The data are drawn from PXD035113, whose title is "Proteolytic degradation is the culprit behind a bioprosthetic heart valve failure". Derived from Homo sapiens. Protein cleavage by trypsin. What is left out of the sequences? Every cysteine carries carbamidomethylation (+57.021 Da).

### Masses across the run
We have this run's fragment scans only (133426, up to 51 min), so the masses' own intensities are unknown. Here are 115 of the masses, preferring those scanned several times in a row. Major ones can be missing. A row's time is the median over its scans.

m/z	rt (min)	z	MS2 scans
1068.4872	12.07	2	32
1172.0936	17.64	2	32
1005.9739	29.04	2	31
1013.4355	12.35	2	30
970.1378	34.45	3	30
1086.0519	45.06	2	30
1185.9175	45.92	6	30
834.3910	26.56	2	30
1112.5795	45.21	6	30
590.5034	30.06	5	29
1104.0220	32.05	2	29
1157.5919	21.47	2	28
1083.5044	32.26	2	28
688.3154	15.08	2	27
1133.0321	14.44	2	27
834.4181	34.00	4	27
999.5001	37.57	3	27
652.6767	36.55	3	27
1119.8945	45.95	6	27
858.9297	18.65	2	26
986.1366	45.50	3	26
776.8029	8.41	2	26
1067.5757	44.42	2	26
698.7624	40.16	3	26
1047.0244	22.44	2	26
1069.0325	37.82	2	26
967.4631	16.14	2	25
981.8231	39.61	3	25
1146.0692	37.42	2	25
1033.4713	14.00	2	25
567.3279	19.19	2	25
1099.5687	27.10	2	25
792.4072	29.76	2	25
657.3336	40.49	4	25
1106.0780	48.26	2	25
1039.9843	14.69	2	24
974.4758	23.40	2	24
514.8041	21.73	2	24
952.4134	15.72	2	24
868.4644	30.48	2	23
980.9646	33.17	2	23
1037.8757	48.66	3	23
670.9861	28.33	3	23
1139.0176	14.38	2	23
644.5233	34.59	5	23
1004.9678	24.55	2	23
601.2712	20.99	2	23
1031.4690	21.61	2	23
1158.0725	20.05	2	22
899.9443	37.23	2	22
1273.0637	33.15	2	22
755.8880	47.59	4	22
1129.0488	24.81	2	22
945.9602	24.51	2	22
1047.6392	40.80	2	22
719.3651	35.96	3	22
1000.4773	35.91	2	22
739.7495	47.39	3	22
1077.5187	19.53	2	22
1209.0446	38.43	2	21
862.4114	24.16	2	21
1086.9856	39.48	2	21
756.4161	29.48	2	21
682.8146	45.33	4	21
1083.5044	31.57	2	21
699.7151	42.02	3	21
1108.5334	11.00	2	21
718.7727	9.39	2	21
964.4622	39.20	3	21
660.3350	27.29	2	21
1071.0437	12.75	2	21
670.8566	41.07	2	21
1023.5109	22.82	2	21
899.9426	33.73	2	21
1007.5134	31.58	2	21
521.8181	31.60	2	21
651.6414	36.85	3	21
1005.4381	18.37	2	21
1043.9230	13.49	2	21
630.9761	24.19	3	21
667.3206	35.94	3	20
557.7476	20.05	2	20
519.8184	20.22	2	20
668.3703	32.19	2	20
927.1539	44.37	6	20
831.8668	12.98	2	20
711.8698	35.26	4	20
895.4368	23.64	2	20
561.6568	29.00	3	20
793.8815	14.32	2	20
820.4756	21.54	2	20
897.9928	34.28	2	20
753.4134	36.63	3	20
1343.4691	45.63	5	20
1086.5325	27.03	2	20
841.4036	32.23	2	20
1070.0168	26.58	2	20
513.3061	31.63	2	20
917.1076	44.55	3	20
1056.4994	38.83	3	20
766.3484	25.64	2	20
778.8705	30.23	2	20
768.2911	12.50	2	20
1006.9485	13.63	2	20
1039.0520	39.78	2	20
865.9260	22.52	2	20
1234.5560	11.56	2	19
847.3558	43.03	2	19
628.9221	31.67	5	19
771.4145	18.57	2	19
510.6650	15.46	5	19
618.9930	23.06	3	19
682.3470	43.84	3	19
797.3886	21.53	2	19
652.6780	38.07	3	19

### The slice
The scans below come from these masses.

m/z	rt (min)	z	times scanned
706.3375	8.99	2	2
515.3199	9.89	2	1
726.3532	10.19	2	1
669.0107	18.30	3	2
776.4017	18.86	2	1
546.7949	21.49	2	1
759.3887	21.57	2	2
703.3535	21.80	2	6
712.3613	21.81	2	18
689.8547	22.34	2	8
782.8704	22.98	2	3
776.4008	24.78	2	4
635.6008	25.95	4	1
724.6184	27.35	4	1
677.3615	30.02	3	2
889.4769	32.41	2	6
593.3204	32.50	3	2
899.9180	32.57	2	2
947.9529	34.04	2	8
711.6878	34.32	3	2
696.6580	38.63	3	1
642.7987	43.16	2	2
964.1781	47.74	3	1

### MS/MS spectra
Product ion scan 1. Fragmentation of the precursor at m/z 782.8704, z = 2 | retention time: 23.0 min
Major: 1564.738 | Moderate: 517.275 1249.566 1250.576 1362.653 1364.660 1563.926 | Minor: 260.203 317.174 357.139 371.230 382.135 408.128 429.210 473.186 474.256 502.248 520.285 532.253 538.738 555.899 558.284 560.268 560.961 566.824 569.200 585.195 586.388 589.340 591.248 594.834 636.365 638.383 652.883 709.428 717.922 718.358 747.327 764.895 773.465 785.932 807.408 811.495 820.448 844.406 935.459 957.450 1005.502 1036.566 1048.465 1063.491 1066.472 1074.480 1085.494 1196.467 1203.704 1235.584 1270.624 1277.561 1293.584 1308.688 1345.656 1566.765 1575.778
Fragment ions:
* 517.275 = y4
* 1063.491 = y8
* 532.253 = y8 2+
* 1249.566 = y9 +W
* 1362.653 = y10 +L
* 502.248 = b4
* 1048.465 = b8
* 474.256 = a4
* 1564.738 = precursor
* 1250.576 = y9 iso1
Top hit: MALWEECKPCLK
Confidence: moderate
Could also be: none found

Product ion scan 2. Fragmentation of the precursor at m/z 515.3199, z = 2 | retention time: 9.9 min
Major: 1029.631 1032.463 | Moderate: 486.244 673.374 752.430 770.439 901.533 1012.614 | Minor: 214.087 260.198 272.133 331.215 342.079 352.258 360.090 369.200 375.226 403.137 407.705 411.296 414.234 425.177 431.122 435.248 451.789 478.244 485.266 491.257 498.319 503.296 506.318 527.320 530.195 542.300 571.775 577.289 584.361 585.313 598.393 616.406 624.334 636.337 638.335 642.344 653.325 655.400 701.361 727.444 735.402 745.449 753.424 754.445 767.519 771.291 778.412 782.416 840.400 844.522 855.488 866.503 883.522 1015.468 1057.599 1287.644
Fragment ions:
* 260.198 = y2 +IK
* 375.226 = y3 +D
* 616.406 = y5 +LK
* 745.449 = y6 +E
* 844.522 = y7 +V
* 901.533 = y8 +G
* 414.234 = b4
* 527.320 = b5 +L
* 770.439 = b7 +KD
* 883.522 = b8 +I
* 598.393 = y5-H2O
* 727.444 = y6-H2O
* 752.430 = b7-H2O
* 753.424 = b7-NH3
* 866.503 = b8-NH3
* 506.318 = precursor-H2O 2+
* 1029.631 = precursor
Top hit: KGVELKDIK
Confidence: very high
Could also be: none found

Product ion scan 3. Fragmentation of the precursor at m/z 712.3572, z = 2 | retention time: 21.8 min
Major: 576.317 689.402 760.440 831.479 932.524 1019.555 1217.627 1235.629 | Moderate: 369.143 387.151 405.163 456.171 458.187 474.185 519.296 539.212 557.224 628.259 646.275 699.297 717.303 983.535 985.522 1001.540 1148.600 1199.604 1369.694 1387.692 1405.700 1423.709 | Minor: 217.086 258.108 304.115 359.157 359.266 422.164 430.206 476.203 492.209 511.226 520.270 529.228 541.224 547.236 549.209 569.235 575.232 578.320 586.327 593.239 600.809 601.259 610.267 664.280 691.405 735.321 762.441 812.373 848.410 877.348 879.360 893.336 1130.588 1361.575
Fragment ions:
* 359.266 = y3 +LVK
* 519.296 = y4 +C
* 576.317 = y5 +G
* 689.402 = y6 +L
* 760.440 = y7 +A
* 831.479 = y8 +A
* 932.524 = y9 +T
* 1019.555 = y10 +S
* 1148.600 = y11 +E
* 1235.629 = y12 +S
* 405.163 = b4
* 593.239 = b6 +ST
* 664.280 = b7 +A
* 735.321 = b8 +A
* 848.410 = b9 +L
* 1001.540 = y10-H2O
* 1130.588 = y11-H2O
* 1217.627 = y12-H2O
* 258.108 = b3-H2O
* 387.151 = b4-H2O
* 474.185 = b5-H2O
* 575.232 = b6-H2O
* 646.275 = b7-H2O
* 717.303 = b8-H2O
* 1423.709 = precursor
* 304.115 = SES internal
Top hit: STSESTAALGCLVK
Confidence: very high
Could also be: none found

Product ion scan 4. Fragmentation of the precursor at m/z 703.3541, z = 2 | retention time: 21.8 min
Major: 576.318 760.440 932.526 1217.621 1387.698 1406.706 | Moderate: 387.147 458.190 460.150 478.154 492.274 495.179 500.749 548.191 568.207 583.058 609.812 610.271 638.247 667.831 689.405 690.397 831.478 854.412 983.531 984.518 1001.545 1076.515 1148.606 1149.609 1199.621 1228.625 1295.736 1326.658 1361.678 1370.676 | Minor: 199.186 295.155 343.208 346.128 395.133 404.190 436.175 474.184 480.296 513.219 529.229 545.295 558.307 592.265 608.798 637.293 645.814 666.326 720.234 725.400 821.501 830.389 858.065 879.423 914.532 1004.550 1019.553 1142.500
Against scan 3, this peptide measures about 18.01 Da lighter. Shared peaks include scan 3's y5, y6, y7, y8 and y9. Moved by the same mass: that scan's b9 to 830.389, y10 to 1001.545, y12 to 1217.621.
Fragment ions:
* 576.318 = y5
* 689.405 = y6 +L
* 760.440 = y7 +A
* 831.478 = y8 +A
* 932.526 = y9 +T
* 1001.545 = y10 +S[Dehydrated]
* 1217.621 = y12 +SE
* 474.184 = b5
* 830.389 = b9
* 983.531 = y10-H2O
* 984.518 = y10-NH3
* 492.274 = y10-H2O 2+
* 1199.621 = y12-H2O
Top hit: STSES[Dehydrated]TAALGCLVK
Confidence: low
Could also be: STS[Dehydrated]ESTAALGCLVK (very low)

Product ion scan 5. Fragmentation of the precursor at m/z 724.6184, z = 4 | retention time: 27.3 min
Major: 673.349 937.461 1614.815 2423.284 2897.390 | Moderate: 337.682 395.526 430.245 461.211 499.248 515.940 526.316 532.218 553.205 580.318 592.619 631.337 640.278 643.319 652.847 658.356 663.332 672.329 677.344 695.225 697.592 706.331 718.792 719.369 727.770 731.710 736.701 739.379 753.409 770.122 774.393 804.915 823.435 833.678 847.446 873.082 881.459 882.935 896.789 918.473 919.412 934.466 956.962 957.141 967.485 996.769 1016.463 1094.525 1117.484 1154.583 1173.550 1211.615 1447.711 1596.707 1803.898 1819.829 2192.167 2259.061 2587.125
Fragment ions:
* 673.349 = y6
* 774.393 = y7 +T
* 937.461 = y8 +Y
* 631.337 = y11 2+ +KPV
* 739.379 = y13 2+ +TD
* 1614.815 = y14 +H
* 2192.167 = y19
Top hit: PITYDNGFLFIHTDKPVYTPDQSVK
Confidence: high
Could also be: none found

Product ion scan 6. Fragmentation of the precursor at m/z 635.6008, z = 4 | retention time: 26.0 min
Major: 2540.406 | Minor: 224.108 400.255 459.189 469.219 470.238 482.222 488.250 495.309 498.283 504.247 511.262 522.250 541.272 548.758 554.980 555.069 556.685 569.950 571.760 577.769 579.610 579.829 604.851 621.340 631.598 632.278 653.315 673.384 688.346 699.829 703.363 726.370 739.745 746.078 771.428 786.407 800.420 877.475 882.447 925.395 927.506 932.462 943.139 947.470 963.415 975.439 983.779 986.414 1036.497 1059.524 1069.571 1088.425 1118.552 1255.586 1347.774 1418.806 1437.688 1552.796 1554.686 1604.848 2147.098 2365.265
Fragment ions:
* 621.340 = y5
* 771.428 = y21 3+
* 495.309 = b5
* 726.370 = b7 +AC
* 498.283 = b9 2+ +LR
* 1347.774 = b12 +PVR
* 554.980 = b15 3+ +PFA
* 673.384 = b19 3+
* 746.078 = b21 3+ +FA
* 2365.265 = b22 +E
* 504.247 = y4-H2O
Top hit: ARPGIACLRPVRPFAGAQVFAER
Confidence: high
Could also be: none found

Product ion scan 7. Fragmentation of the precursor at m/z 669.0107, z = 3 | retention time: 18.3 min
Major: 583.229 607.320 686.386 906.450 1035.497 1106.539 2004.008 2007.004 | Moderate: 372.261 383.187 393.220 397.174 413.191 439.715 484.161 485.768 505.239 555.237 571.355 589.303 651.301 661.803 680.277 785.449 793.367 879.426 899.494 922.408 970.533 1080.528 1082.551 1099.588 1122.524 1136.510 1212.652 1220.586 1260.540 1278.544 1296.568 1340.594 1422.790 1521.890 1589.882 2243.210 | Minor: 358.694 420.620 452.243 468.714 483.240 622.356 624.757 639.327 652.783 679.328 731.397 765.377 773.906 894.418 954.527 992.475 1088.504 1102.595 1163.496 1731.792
Fragment ions:
* 372.261 = y3 +PKK
* 571.355 = y5 +AQ
* 686.386 = y6 +D
* 785.449 = y7 +V
* 899.494 = y8 +N
* 970.533 = y9 +A
* 485.768 = y9 2+
* 1099.588 = y10 +E
* 1212.652 = y11 +L
* 1422.790 = y13 +PI
* 1521.890 = y14 +V
* 484.161 = b4
* 583.229 = b5 +V
* 680.277 = b6 +P
* 793.367 = b7 +I
* 906.450 = b8 +L
* 1035.497 = b9 +E
* 1106.539 = b10 +A
* 1220.586 = b11 +N
* 1082.551 = y10-NH3
* 1088.504 = b10-H2O
* 555.237 = a5
Top hit: GECHVPILEANVDAQPKK
Confidence: very high
Could also be: none found

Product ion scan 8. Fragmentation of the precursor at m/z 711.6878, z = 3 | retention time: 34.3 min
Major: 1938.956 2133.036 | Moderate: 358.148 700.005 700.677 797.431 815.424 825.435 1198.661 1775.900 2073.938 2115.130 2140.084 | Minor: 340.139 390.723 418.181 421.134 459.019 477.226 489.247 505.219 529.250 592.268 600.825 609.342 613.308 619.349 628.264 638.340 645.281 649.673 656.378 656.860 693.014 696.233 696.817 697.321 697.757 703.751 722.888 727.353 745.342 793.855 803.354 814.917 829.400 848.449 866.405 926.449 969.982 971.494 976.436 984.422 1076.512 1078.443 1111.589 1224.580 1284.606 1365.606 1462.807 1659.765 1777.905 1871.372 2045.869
Fragment ions:
* 390.723 = y7 2+
* 1111.589 = y10 +PFS
* 814.917 = y14 2+
* 1775.900 = y15 +F
* 1938.956 = y16 +Y
* 969.982 = y16 2+
* 358.148 = b3 +GHY
* 505.219 = b4 +F
* 866.405 = b15 2+
* 340.139 = b3-H2O
* 2133.036 = precursor
Top hit: GHYFWMLSPFSPPSPARR
Confidence: high
Could also be: none found

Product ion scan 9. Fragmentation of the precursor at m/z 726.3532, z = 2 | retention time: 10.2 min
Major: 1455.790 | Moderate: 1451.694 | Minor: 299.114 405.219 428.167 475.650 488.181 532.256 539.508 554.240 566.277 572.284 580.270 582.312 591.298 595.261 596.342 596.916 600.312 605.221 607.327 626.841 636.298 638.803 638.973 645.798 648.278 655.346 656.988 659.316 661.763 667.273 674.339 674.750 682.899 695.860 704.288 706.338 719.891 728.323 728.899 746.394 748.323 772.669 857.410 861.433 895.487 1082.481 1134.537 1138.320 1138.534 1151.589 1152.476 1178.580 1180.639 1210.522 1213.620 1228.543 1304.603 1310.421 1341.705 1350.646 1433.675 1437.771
Fragment ions: -
Top hit: no reliable match

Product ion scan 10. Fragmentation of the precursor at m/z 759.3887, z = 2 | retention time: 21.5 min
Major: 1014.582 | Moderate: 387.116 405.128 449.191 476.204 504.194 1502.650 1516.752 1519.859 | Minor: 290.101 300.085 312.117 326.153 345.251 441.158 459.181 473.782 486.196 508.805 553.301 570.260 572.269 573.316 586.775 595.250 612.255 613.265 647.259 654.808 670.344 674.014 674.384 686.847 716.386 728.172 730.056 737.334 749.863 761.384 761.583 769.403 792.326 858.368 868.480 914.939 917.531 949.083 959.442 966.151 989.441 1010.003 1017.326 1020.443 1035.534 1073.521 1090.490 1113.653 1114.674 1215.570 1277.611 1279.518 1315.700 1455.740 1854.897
Fragment ions:
* 345.251 = y3 +VVK
* 917.531 = y9
* 1014.582 = y10 +P
* 1113.653 = y11 +V
* 1315.700 = y13 +SD
* 290.101 = b3 +SDS
* 405.128 = b4 +D
* 504.194 = b5 +V
* 387.116 = b4-H2O
Top hit: SDSDVPSGVTEVVVK
Confidence: high
Could also be: none found

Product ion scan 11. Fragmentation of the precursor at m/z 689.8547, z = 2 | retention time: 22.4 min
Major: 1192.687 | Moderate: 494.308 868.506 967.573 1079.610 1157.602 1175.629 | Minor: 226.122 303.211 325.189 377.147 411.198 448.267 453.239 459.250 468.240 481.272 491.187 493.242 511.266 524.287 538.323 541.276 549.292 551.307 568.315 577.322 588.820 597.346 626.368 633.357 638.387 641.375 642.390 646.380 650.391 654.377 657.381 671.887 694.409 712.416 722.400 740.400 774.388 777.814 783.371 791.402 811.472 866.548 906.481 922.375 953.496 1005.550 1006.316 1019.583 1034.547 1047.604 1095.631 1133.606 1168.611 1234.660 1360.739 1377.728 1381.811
Fragment ions: -
Top hit: unidentified
Seems to contain ions of: ANPQVGVAFPHIK, charge 2, m/z 689.39; its peaks: b4 411.198, y4 494.308, y5 641.375, y6 712.416, y8 868.506, y9 967.573, y10 1095.631, y11 1192.687

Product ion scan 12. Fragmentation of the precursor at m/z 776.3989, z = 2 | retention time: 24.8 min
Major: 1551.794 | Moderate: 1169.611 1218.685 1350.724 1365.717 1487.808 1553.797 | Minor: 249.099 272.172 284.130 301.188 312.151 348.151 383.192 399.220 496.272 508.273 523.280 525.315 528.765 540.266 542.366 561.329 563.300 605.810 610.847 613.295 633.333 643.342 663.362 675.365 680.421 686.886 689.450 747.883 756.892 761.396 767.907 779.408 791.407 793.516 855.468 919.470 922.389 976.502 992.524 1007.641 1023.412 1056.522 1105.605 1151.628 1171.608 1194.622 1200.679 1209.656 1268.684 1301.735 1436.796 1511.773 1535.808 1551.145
Fragment ions:
* 791.407 = y7
* 919.470 = y8 +Q
* 1056.522 = y9 +H
* 528.765 = y9 2+
* 1169.611 = y10 +I
* 1268.684 = y11 +V
* 1365.717 = y12 +P
* 383.192 = b4
* 496.272 = b5 +I
* 633.333 = b6 +H
* 761.396 = b7 +Q
* 855.468 = y8-CH4SO
* 992.524 = y9-CH4SO
* 1105.605 = y10-CH4SO
* 1301.735 = y12-CH4SO
* 1551.794 = precursor
Top hit: DAPVIHQEM[Oxidation]IGGLR
Confidence: very high
Could also be: none found

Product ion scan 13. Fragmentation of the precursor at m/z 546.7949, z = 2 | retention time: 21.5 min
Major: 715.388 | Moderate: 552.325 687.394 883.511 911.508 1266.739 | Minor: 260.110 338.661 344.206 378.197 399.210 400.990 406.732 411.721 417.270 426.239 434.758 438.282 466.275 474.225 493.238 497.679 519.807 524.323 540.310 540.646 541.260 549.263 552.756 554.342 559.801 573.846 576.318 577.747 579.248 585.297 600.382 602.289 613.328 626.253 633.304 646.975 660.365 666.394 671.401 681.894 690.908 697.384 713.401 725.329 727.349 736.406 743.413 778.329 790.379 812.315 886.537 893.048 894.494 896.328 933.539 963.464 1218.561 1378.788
Fragment ions:
* 541.260 = y4
* 438.282 = b4
* 552.325 = b5 +N
* 715.388 = b6 +Y
* 911.508 = b8 +PV
* 697.384 = b6-H2O
* 687.394 = a6
* 883.511 = a8
Top hit: RPALNYPVY
Confidence: very high
Could also be: none found

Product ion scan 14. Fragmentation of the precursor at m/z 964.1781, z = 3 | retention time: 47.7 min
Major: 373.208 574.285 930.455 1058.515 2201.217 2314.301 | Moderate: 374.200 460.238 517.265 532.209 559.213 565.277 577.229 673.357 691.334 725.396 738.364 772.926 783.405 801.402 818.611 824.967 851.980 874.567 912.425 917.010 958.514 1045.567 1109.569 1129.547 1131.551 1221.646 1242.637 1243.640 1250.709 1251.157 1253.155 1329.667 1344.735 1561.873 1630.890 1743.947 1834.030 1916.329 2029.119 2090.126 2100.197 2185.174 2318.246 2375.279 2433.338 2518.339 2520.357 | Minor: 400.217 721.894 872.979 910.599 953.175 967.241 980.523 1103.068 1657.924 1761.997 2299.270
Fragment ions:
* 373.208 = y3 +PEK
* 460.238 = y4 +S
* 517.265 = y5 +G
* 574.285 = y6 +G
* 673.357 = y7 +V
* 801.402 = y8 +Q
* 930.455 = y9 +E
* 1058.515 = y10 +Q
* 1129.547 = y11 +A
* 565.277 = y11 2+
* 1242.637 = y12 +L
* 1329.667 = y13 +S
* 2029.119 = y19
* 2100.197 = y20 +A
* 2201.217 = y21 +T
* 2314.301 = y22 +L
* 1250.709 = y23 2+ +W
* 1344.735 = y25 2+ +ST
* 577.229 = b5
* 1561.873 = b14
* 824.967 = b15 2+ +S
* 1761.997 = b16 +L
* 917.010 = b17 2+ +A
* 2090.126 = b19 +QE
* 1045.567 = b19 2+
* 2518.339 = b24
* 783.405 = y8-H2O
* 912.425 = y9-H2O
* 559.213 = b5-H2O
* 772.926 = b14-NH3 2+
* 1630.890 = b15-H2O
* 1743.947 = b16-H2O
* 872.979 = b16-NH3 2+
* 2299.270 = b21-H2O
* 1251.157 = b24-NH3 2+
* 958.514 = precursor-NH3 3+
Top hit: DSSTWLTAFVLKVLSLAQEQVGGSPEK
Confidence: very high
Could also be: none found

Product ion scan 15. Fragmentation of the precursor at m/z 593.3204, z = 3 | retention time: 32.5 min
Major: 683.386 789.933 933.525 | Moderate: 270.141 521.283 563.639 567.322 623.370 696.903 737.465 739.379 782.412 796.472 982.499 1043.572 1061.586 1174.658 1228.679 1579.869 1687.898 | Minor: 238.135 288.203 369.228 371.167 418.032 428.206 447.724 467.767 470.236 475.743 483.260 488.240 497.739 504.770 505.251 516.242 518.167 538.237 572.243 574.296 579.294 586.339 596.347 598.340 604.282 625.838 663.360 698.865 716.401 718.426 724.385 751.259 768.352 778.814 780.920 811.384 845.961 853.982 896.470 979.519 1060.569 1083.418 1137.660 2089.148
Fragment ions:
* 369.228 = y3 +PPR
* 483.260 = y4 +N
* 596.347 = y5 +L
* 683.386 = y6 +S
* 796.472 = y7 +I
* 933.525 = y8 +H
* 1061.586 = y9 +Q
* 1174.658 = y10 +I
* 696.903 = y12 2+ +FA
* 789.933 = y13 2+ +W
* 604.282 = b5
* 982.499 = b8 +IQH
* 1043.572 = y9-H2O
* 1228.679 = y11-NH3
* 780.920 = y13-H2O 2+
Top hit: AQWFAIQHISLNPPR
Confidence: very high
Could also be: none found

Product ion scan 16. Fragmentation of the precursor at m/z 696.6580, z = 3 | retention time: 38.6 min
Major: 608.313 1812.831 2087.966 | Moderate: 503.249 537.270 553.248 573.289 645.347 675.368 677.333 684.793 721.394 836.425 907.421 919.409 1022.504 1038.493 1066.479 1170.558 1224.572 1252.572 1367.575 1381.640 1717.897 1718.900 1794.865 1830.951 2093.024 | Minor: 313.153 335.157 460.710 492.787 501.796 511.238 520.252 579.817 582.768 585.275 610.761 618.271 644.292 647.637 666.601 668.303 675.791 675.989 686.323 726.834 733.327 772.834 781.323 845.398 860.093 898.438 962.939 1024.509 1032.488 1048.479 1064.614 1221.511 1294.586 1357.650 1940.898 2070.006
Fragment ions:
* 537.270 = y5
* 608.313 = y6 +A
* 721.394 = y7 +L
* 836.425 = y8 +D
* 1022.504 = y9 +W
* 585.275 = y10 2+ +F
* 1812.831 = y15
* 1940.898 = y16 +Q
* 647.637 = y16 3+
* 733.327 = b6
* 919.409 = b7 +W
* 1066.479 = b8 +F
* 1252.572 = b9 +W
* 1367.575 = b10 +D
* 520.252 = y5-NH3
* 503.249 = y9-NH3 2+
* 1048.479 = b8-H2O
* 618.271 = b9-NH3 2+
* 675.791 = b10-NH3 2+
* 962.939 = b16-NH3 2+
* 2087.966 = precursor
Top hit: FQGDREWFWDLATGTMK
Confidence: very high
Could also be: none found

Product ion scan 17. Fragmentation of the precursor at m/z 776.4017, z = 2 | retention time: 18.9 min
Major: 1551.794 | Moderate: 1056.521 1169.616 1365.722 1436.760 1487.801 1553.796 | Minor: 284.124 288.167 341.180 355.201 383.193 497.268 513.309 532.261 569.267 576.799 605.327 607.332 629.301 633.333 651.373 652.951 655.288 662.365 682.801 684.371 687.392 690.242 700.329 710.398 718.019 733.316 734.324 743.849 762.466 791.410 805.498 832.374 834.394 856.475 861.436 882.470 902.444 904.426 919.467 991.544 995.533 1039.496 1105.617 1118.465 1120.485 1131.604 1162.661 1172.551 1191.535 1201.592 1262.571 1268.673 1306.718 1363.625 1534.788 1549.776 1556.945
The same precursor as scan 12, but 6 min earlier. Recurring here: scan 12's b4, b6, y7, y8, y9, y10, y11 and y12.
Fragment ions:
* 662.365 = y6
* 791.410 = y7 +E
* 919.467 = y8 +Q
* 1056.521 = y9 +H
* 1169.616 = y10 +I
* 1268.673 = y11 +V
* 1365.722 = y12 +P
* 1436.760 = y13 +A
* 284.124 = b3 +DAP
* 383.193 = b4 +V
* 633.333 = b6 +IH
* 902.444 = y8-NH3
* 1039.496 = y9-NH3
* 1105.617 = y10-CH4SO
* 576.799 = y10-NH3 2+
* 1551.794 = precursor
Top hit: DAPVIHQEM[Oxidation]IGGLR
Confidence: very high
Could also be: none found

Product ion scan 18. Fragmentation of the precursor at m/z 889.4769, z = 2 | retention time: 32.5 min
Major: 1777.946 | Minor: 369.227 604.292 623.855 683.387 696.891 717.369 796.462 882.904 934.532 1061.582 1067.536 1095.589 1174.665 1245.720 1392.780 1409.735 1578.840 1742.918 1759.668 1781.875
The same neutral mass as scan 15, in a different charge state and at about the same time. The peaks in common include that scan's b5, y3, y6, y7, y9, y10 and y12 2+.
Fragment ions:
* 369.227 = y3 +PPR
* 683.387 = y6 +SLN
* 796.462 = y7 +I
* 1061.582 = y9 +QH
* 1174.665 = y10 +I
* 1245.720 = y11 +A
* 1392.780 = y12 +F
* 696.891 = y12 2+
* 1578.840 = y13 +W
* 604.292 = b5
* 717.369 = b6 +I
* 1095.589 = b9 +QHI
* 1409.735 = b12 +SLN
* 1777.946 = precursor
Top hit: AQWFAIQHISLNPPR
Confidence: very high
Could also be: none found

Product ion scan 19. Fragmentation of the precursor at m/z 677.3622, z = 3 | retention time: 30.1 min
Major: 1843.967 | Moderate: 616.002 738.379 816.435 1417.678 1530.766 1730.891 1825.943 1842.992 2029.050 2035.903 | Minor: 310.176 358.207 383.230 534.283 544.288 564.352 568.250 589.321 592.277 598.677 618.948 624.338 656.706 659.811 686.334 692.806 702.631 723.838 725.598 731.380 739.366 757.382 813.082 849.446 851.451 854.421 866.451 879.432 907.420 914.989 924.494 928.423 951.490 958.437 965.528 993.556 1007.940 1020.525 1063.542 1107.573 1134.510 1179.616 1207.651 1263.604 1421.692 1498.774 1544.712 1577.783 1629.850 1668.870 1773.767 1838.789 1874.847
Fragment ions:
* 310.176 = y2 +YK
* 624.338 = y5 +GKE
* 738.379 = y6 +N
* 851.451 = y7 +L
* 1417.678 = y11
* 1530.766 = y12 +L
* 1629.850 = y13 +V
* 1730.891 = y14 +T
* 1843.967 = y15 +L
* 1179.616 = b10
* 1020.525 = y8-NH3
* 1263.604 = y10-NH3
* 757.382 = y12-NH3 2+
* 1825.943 = y15-H2O
* 383.230 = b4-H2O
Top hit: SVLTVLHQDWLNGKEYK
Confidence: very high
Could also be: none found

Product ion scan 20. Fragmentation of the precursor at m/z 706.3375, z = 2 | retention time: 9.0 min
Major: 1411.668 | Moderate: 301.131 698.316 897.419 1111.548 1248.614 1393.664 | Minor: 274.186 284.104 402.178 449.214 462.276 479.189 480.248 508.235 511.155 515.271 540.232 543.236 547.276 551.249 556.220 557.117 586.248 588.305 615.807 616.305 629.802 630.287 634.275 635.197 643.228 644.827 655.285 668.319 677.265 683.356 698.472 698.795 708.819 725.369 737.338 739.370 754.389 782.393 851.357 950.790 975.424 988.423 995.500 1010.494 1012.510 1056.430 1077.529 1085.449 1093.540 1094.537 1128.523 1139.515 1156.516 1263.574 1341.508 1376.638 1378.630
Fragment ions:
* 274.186 = y2 +VR
* 588.305 = y5 +NAE
* 725.369 = y6 +H
* 782.393 = y7 +G
* 897.419 = y8 +N[Deamidated]
* 449.214 = y8 2+
* 1010.494 = y9 +I
* 1111.548 = y10 +T
* 1248.614 = y11 +H
* 301.131 = b2 +YH
* 402.178 = b3 +T
* 515.271 = b4 +I
* 630.287 = b5 +N[Deamidated]
* 1093.540 = y10-H2O
* 1094.537 = y10-NH3
* 547.276 = y10-H2O 2+
* 615.807 = y11-H2O 2+
* 616.305 = y11-NH3 2+
* 1411.668 = precursor
Top hit: YHTIN[Deamidated]GHNAEVR
Confidence: very high
Could also be: none found

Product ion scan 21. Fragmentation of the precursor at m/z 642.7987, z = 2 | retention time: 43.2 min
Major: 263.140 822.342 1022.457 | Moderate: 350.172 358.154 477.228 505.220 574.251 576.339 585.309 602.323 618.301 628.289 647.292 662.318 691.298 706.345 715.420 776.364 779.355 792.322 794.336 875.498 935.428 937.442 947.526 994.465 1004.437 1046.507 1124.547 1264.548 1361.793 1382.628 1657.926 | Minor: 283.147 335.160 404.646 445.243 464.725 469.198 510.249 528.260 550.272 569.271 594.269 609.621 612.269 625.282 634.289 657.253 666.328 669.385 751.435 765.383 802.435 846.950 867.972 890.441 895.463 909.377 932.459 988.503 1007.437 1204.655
Fragment ions:
* 263.140 = y2 +PF
* 350.172 = y3 +S
* 358.154 = b3 +GHY
* 505.220 = b4 +F
* 691.298 = b5 +W
* 822.342 = b6 +M
* 935.428 = b7 +L
* 1022.457 = b8 +S
* 445.243 = y4-H2O
* 1004.437 = b8-H2O
* 477.228 = a4
* 994.465 = a8
* 634.289 = precursor-NH3 2+
Top hit: GHYFWMLSPF
Confidence: very high
Could also be: none found

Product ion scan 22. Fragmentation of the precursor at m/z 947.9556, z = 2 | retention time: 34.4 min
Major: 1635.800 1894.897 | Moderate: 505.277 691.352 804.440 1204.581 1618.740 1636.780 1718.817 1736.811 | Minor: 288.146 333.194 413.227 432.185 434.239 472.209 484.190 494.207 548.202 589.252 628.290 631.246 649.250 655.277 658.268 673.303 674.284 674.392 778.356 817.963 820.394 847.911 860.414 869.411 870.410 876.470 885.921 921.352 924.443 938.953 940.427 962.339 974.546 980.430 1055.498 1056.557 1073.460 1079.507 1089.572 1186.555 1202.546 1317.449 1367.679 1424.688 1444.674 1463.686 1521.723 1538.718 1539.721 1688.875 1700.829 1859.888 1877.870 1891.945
Fragment ions:
* 333.194 = y2 +WK
* 434.239 = y3 +T
* 505.277 = y4 +A
* 691.352 = y5 +W
* 804.440 = y6 +I
* 974.546 = y8 +GI
* 1089.572 = y9 +N[Deamidated]
* 1204.581 = y10 +D
* 1367.679 = y11 +Y
* 1424.688 = y12 +G
* 1538.718 = y13 +N
* 1635.800 = y14 +P
* 1736.811 = y15 +T
* 921.352 = b9
* 1521.723 = y13-NH3
* 1618.740 = y14-NH3
* 1718.817 = y15-H2O
* 860.414 = y15-NH3 2+
* 673.303 = b7-H2O
* 674.284 = b7-NH3
* 1073.460 = b11-H2O
* 1186.555 = b12-H2O
* 938.953 = precursor-H2O 2+
* 1894.897 = precursor
* 432.185 = PNGY internal
Top hit: ASTPNGYDN[Deamidated]GIIWATWK
Confidence: very high
Could also be: none found

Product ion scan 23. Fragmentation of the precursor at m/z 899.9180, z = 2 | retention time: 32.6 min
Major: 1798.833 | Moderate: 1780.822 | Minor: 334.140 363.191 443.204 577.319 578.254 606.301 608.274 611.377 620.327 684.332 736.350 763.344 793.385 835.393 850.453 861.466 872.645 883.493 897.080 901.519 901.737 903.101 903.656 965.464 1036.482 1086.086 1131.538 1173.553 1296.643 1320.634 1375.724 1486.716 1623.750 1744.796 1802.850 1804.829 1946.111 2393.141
Fragment ions:
* 363.191 = y3 +SEK
* 577.319 = y5 +TL
* 965.464 = y8 +DIC
* 1036.482 = y9 +A
* 1173.553 = y10 +H
* 1320.634 = y11 +F
* 835.393 = y14 2+ +TFT
* 763.344 = b6
* 608.274 = b5-H2O
* 1798.833 = precursor
Top hit: ETFTFHADICTLSEK
Confidence: high
Could also be: none found

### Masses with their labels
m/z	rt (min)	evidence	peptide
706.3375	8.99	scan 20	YHTIN[Deamidated]GHNAEVR
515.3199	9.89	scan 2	KGVELKDIK
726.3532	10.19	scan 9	unknown
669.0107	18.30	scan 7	GECHVPILEANVDAQPKK
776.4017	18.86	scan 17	DAPVIHQEM[Oxidation]IGGLR
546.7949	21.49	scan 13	RPALNYPVY
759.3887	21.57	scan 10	SDSDVPSGVTEVVVK
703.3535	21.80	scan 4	STSES[Dehydrated]TAALGCLVK (site uncertain)
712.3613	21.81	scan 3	STSESTAALGCLVK
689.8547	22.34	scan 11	unknown
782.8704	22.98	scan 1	MALWEECKPCLK (uncertain)
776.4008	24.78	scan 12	DAPVIHQEM[Oxidation]IGGLR
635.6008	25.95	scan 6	ARPGIACLRPVRPFAGAQVFAER
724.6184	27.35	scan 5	PITYDNGFLFIHTDKPVYTPDQSVK
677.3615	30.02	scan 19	SVLTVLHQDWLNGKEYK
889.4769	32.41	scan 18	AQWFAIQHISLNPPR
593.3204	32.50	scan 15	AQWFAIQHISLNPPR
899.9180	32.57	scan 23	ETFTFHADICTLSEK
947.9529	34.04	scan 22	ASTPNGYDN[Deamidated]GIIWATWK
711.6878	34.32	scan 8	GHYFWMLSPFSPPSPARR
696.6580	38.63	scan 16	FQGDREWFWDLATGTMK
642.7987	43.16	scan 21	GHYFWMLSPF
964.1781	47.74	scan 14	DSSTWLTAFVLKVLSLAQEQVGGSPEK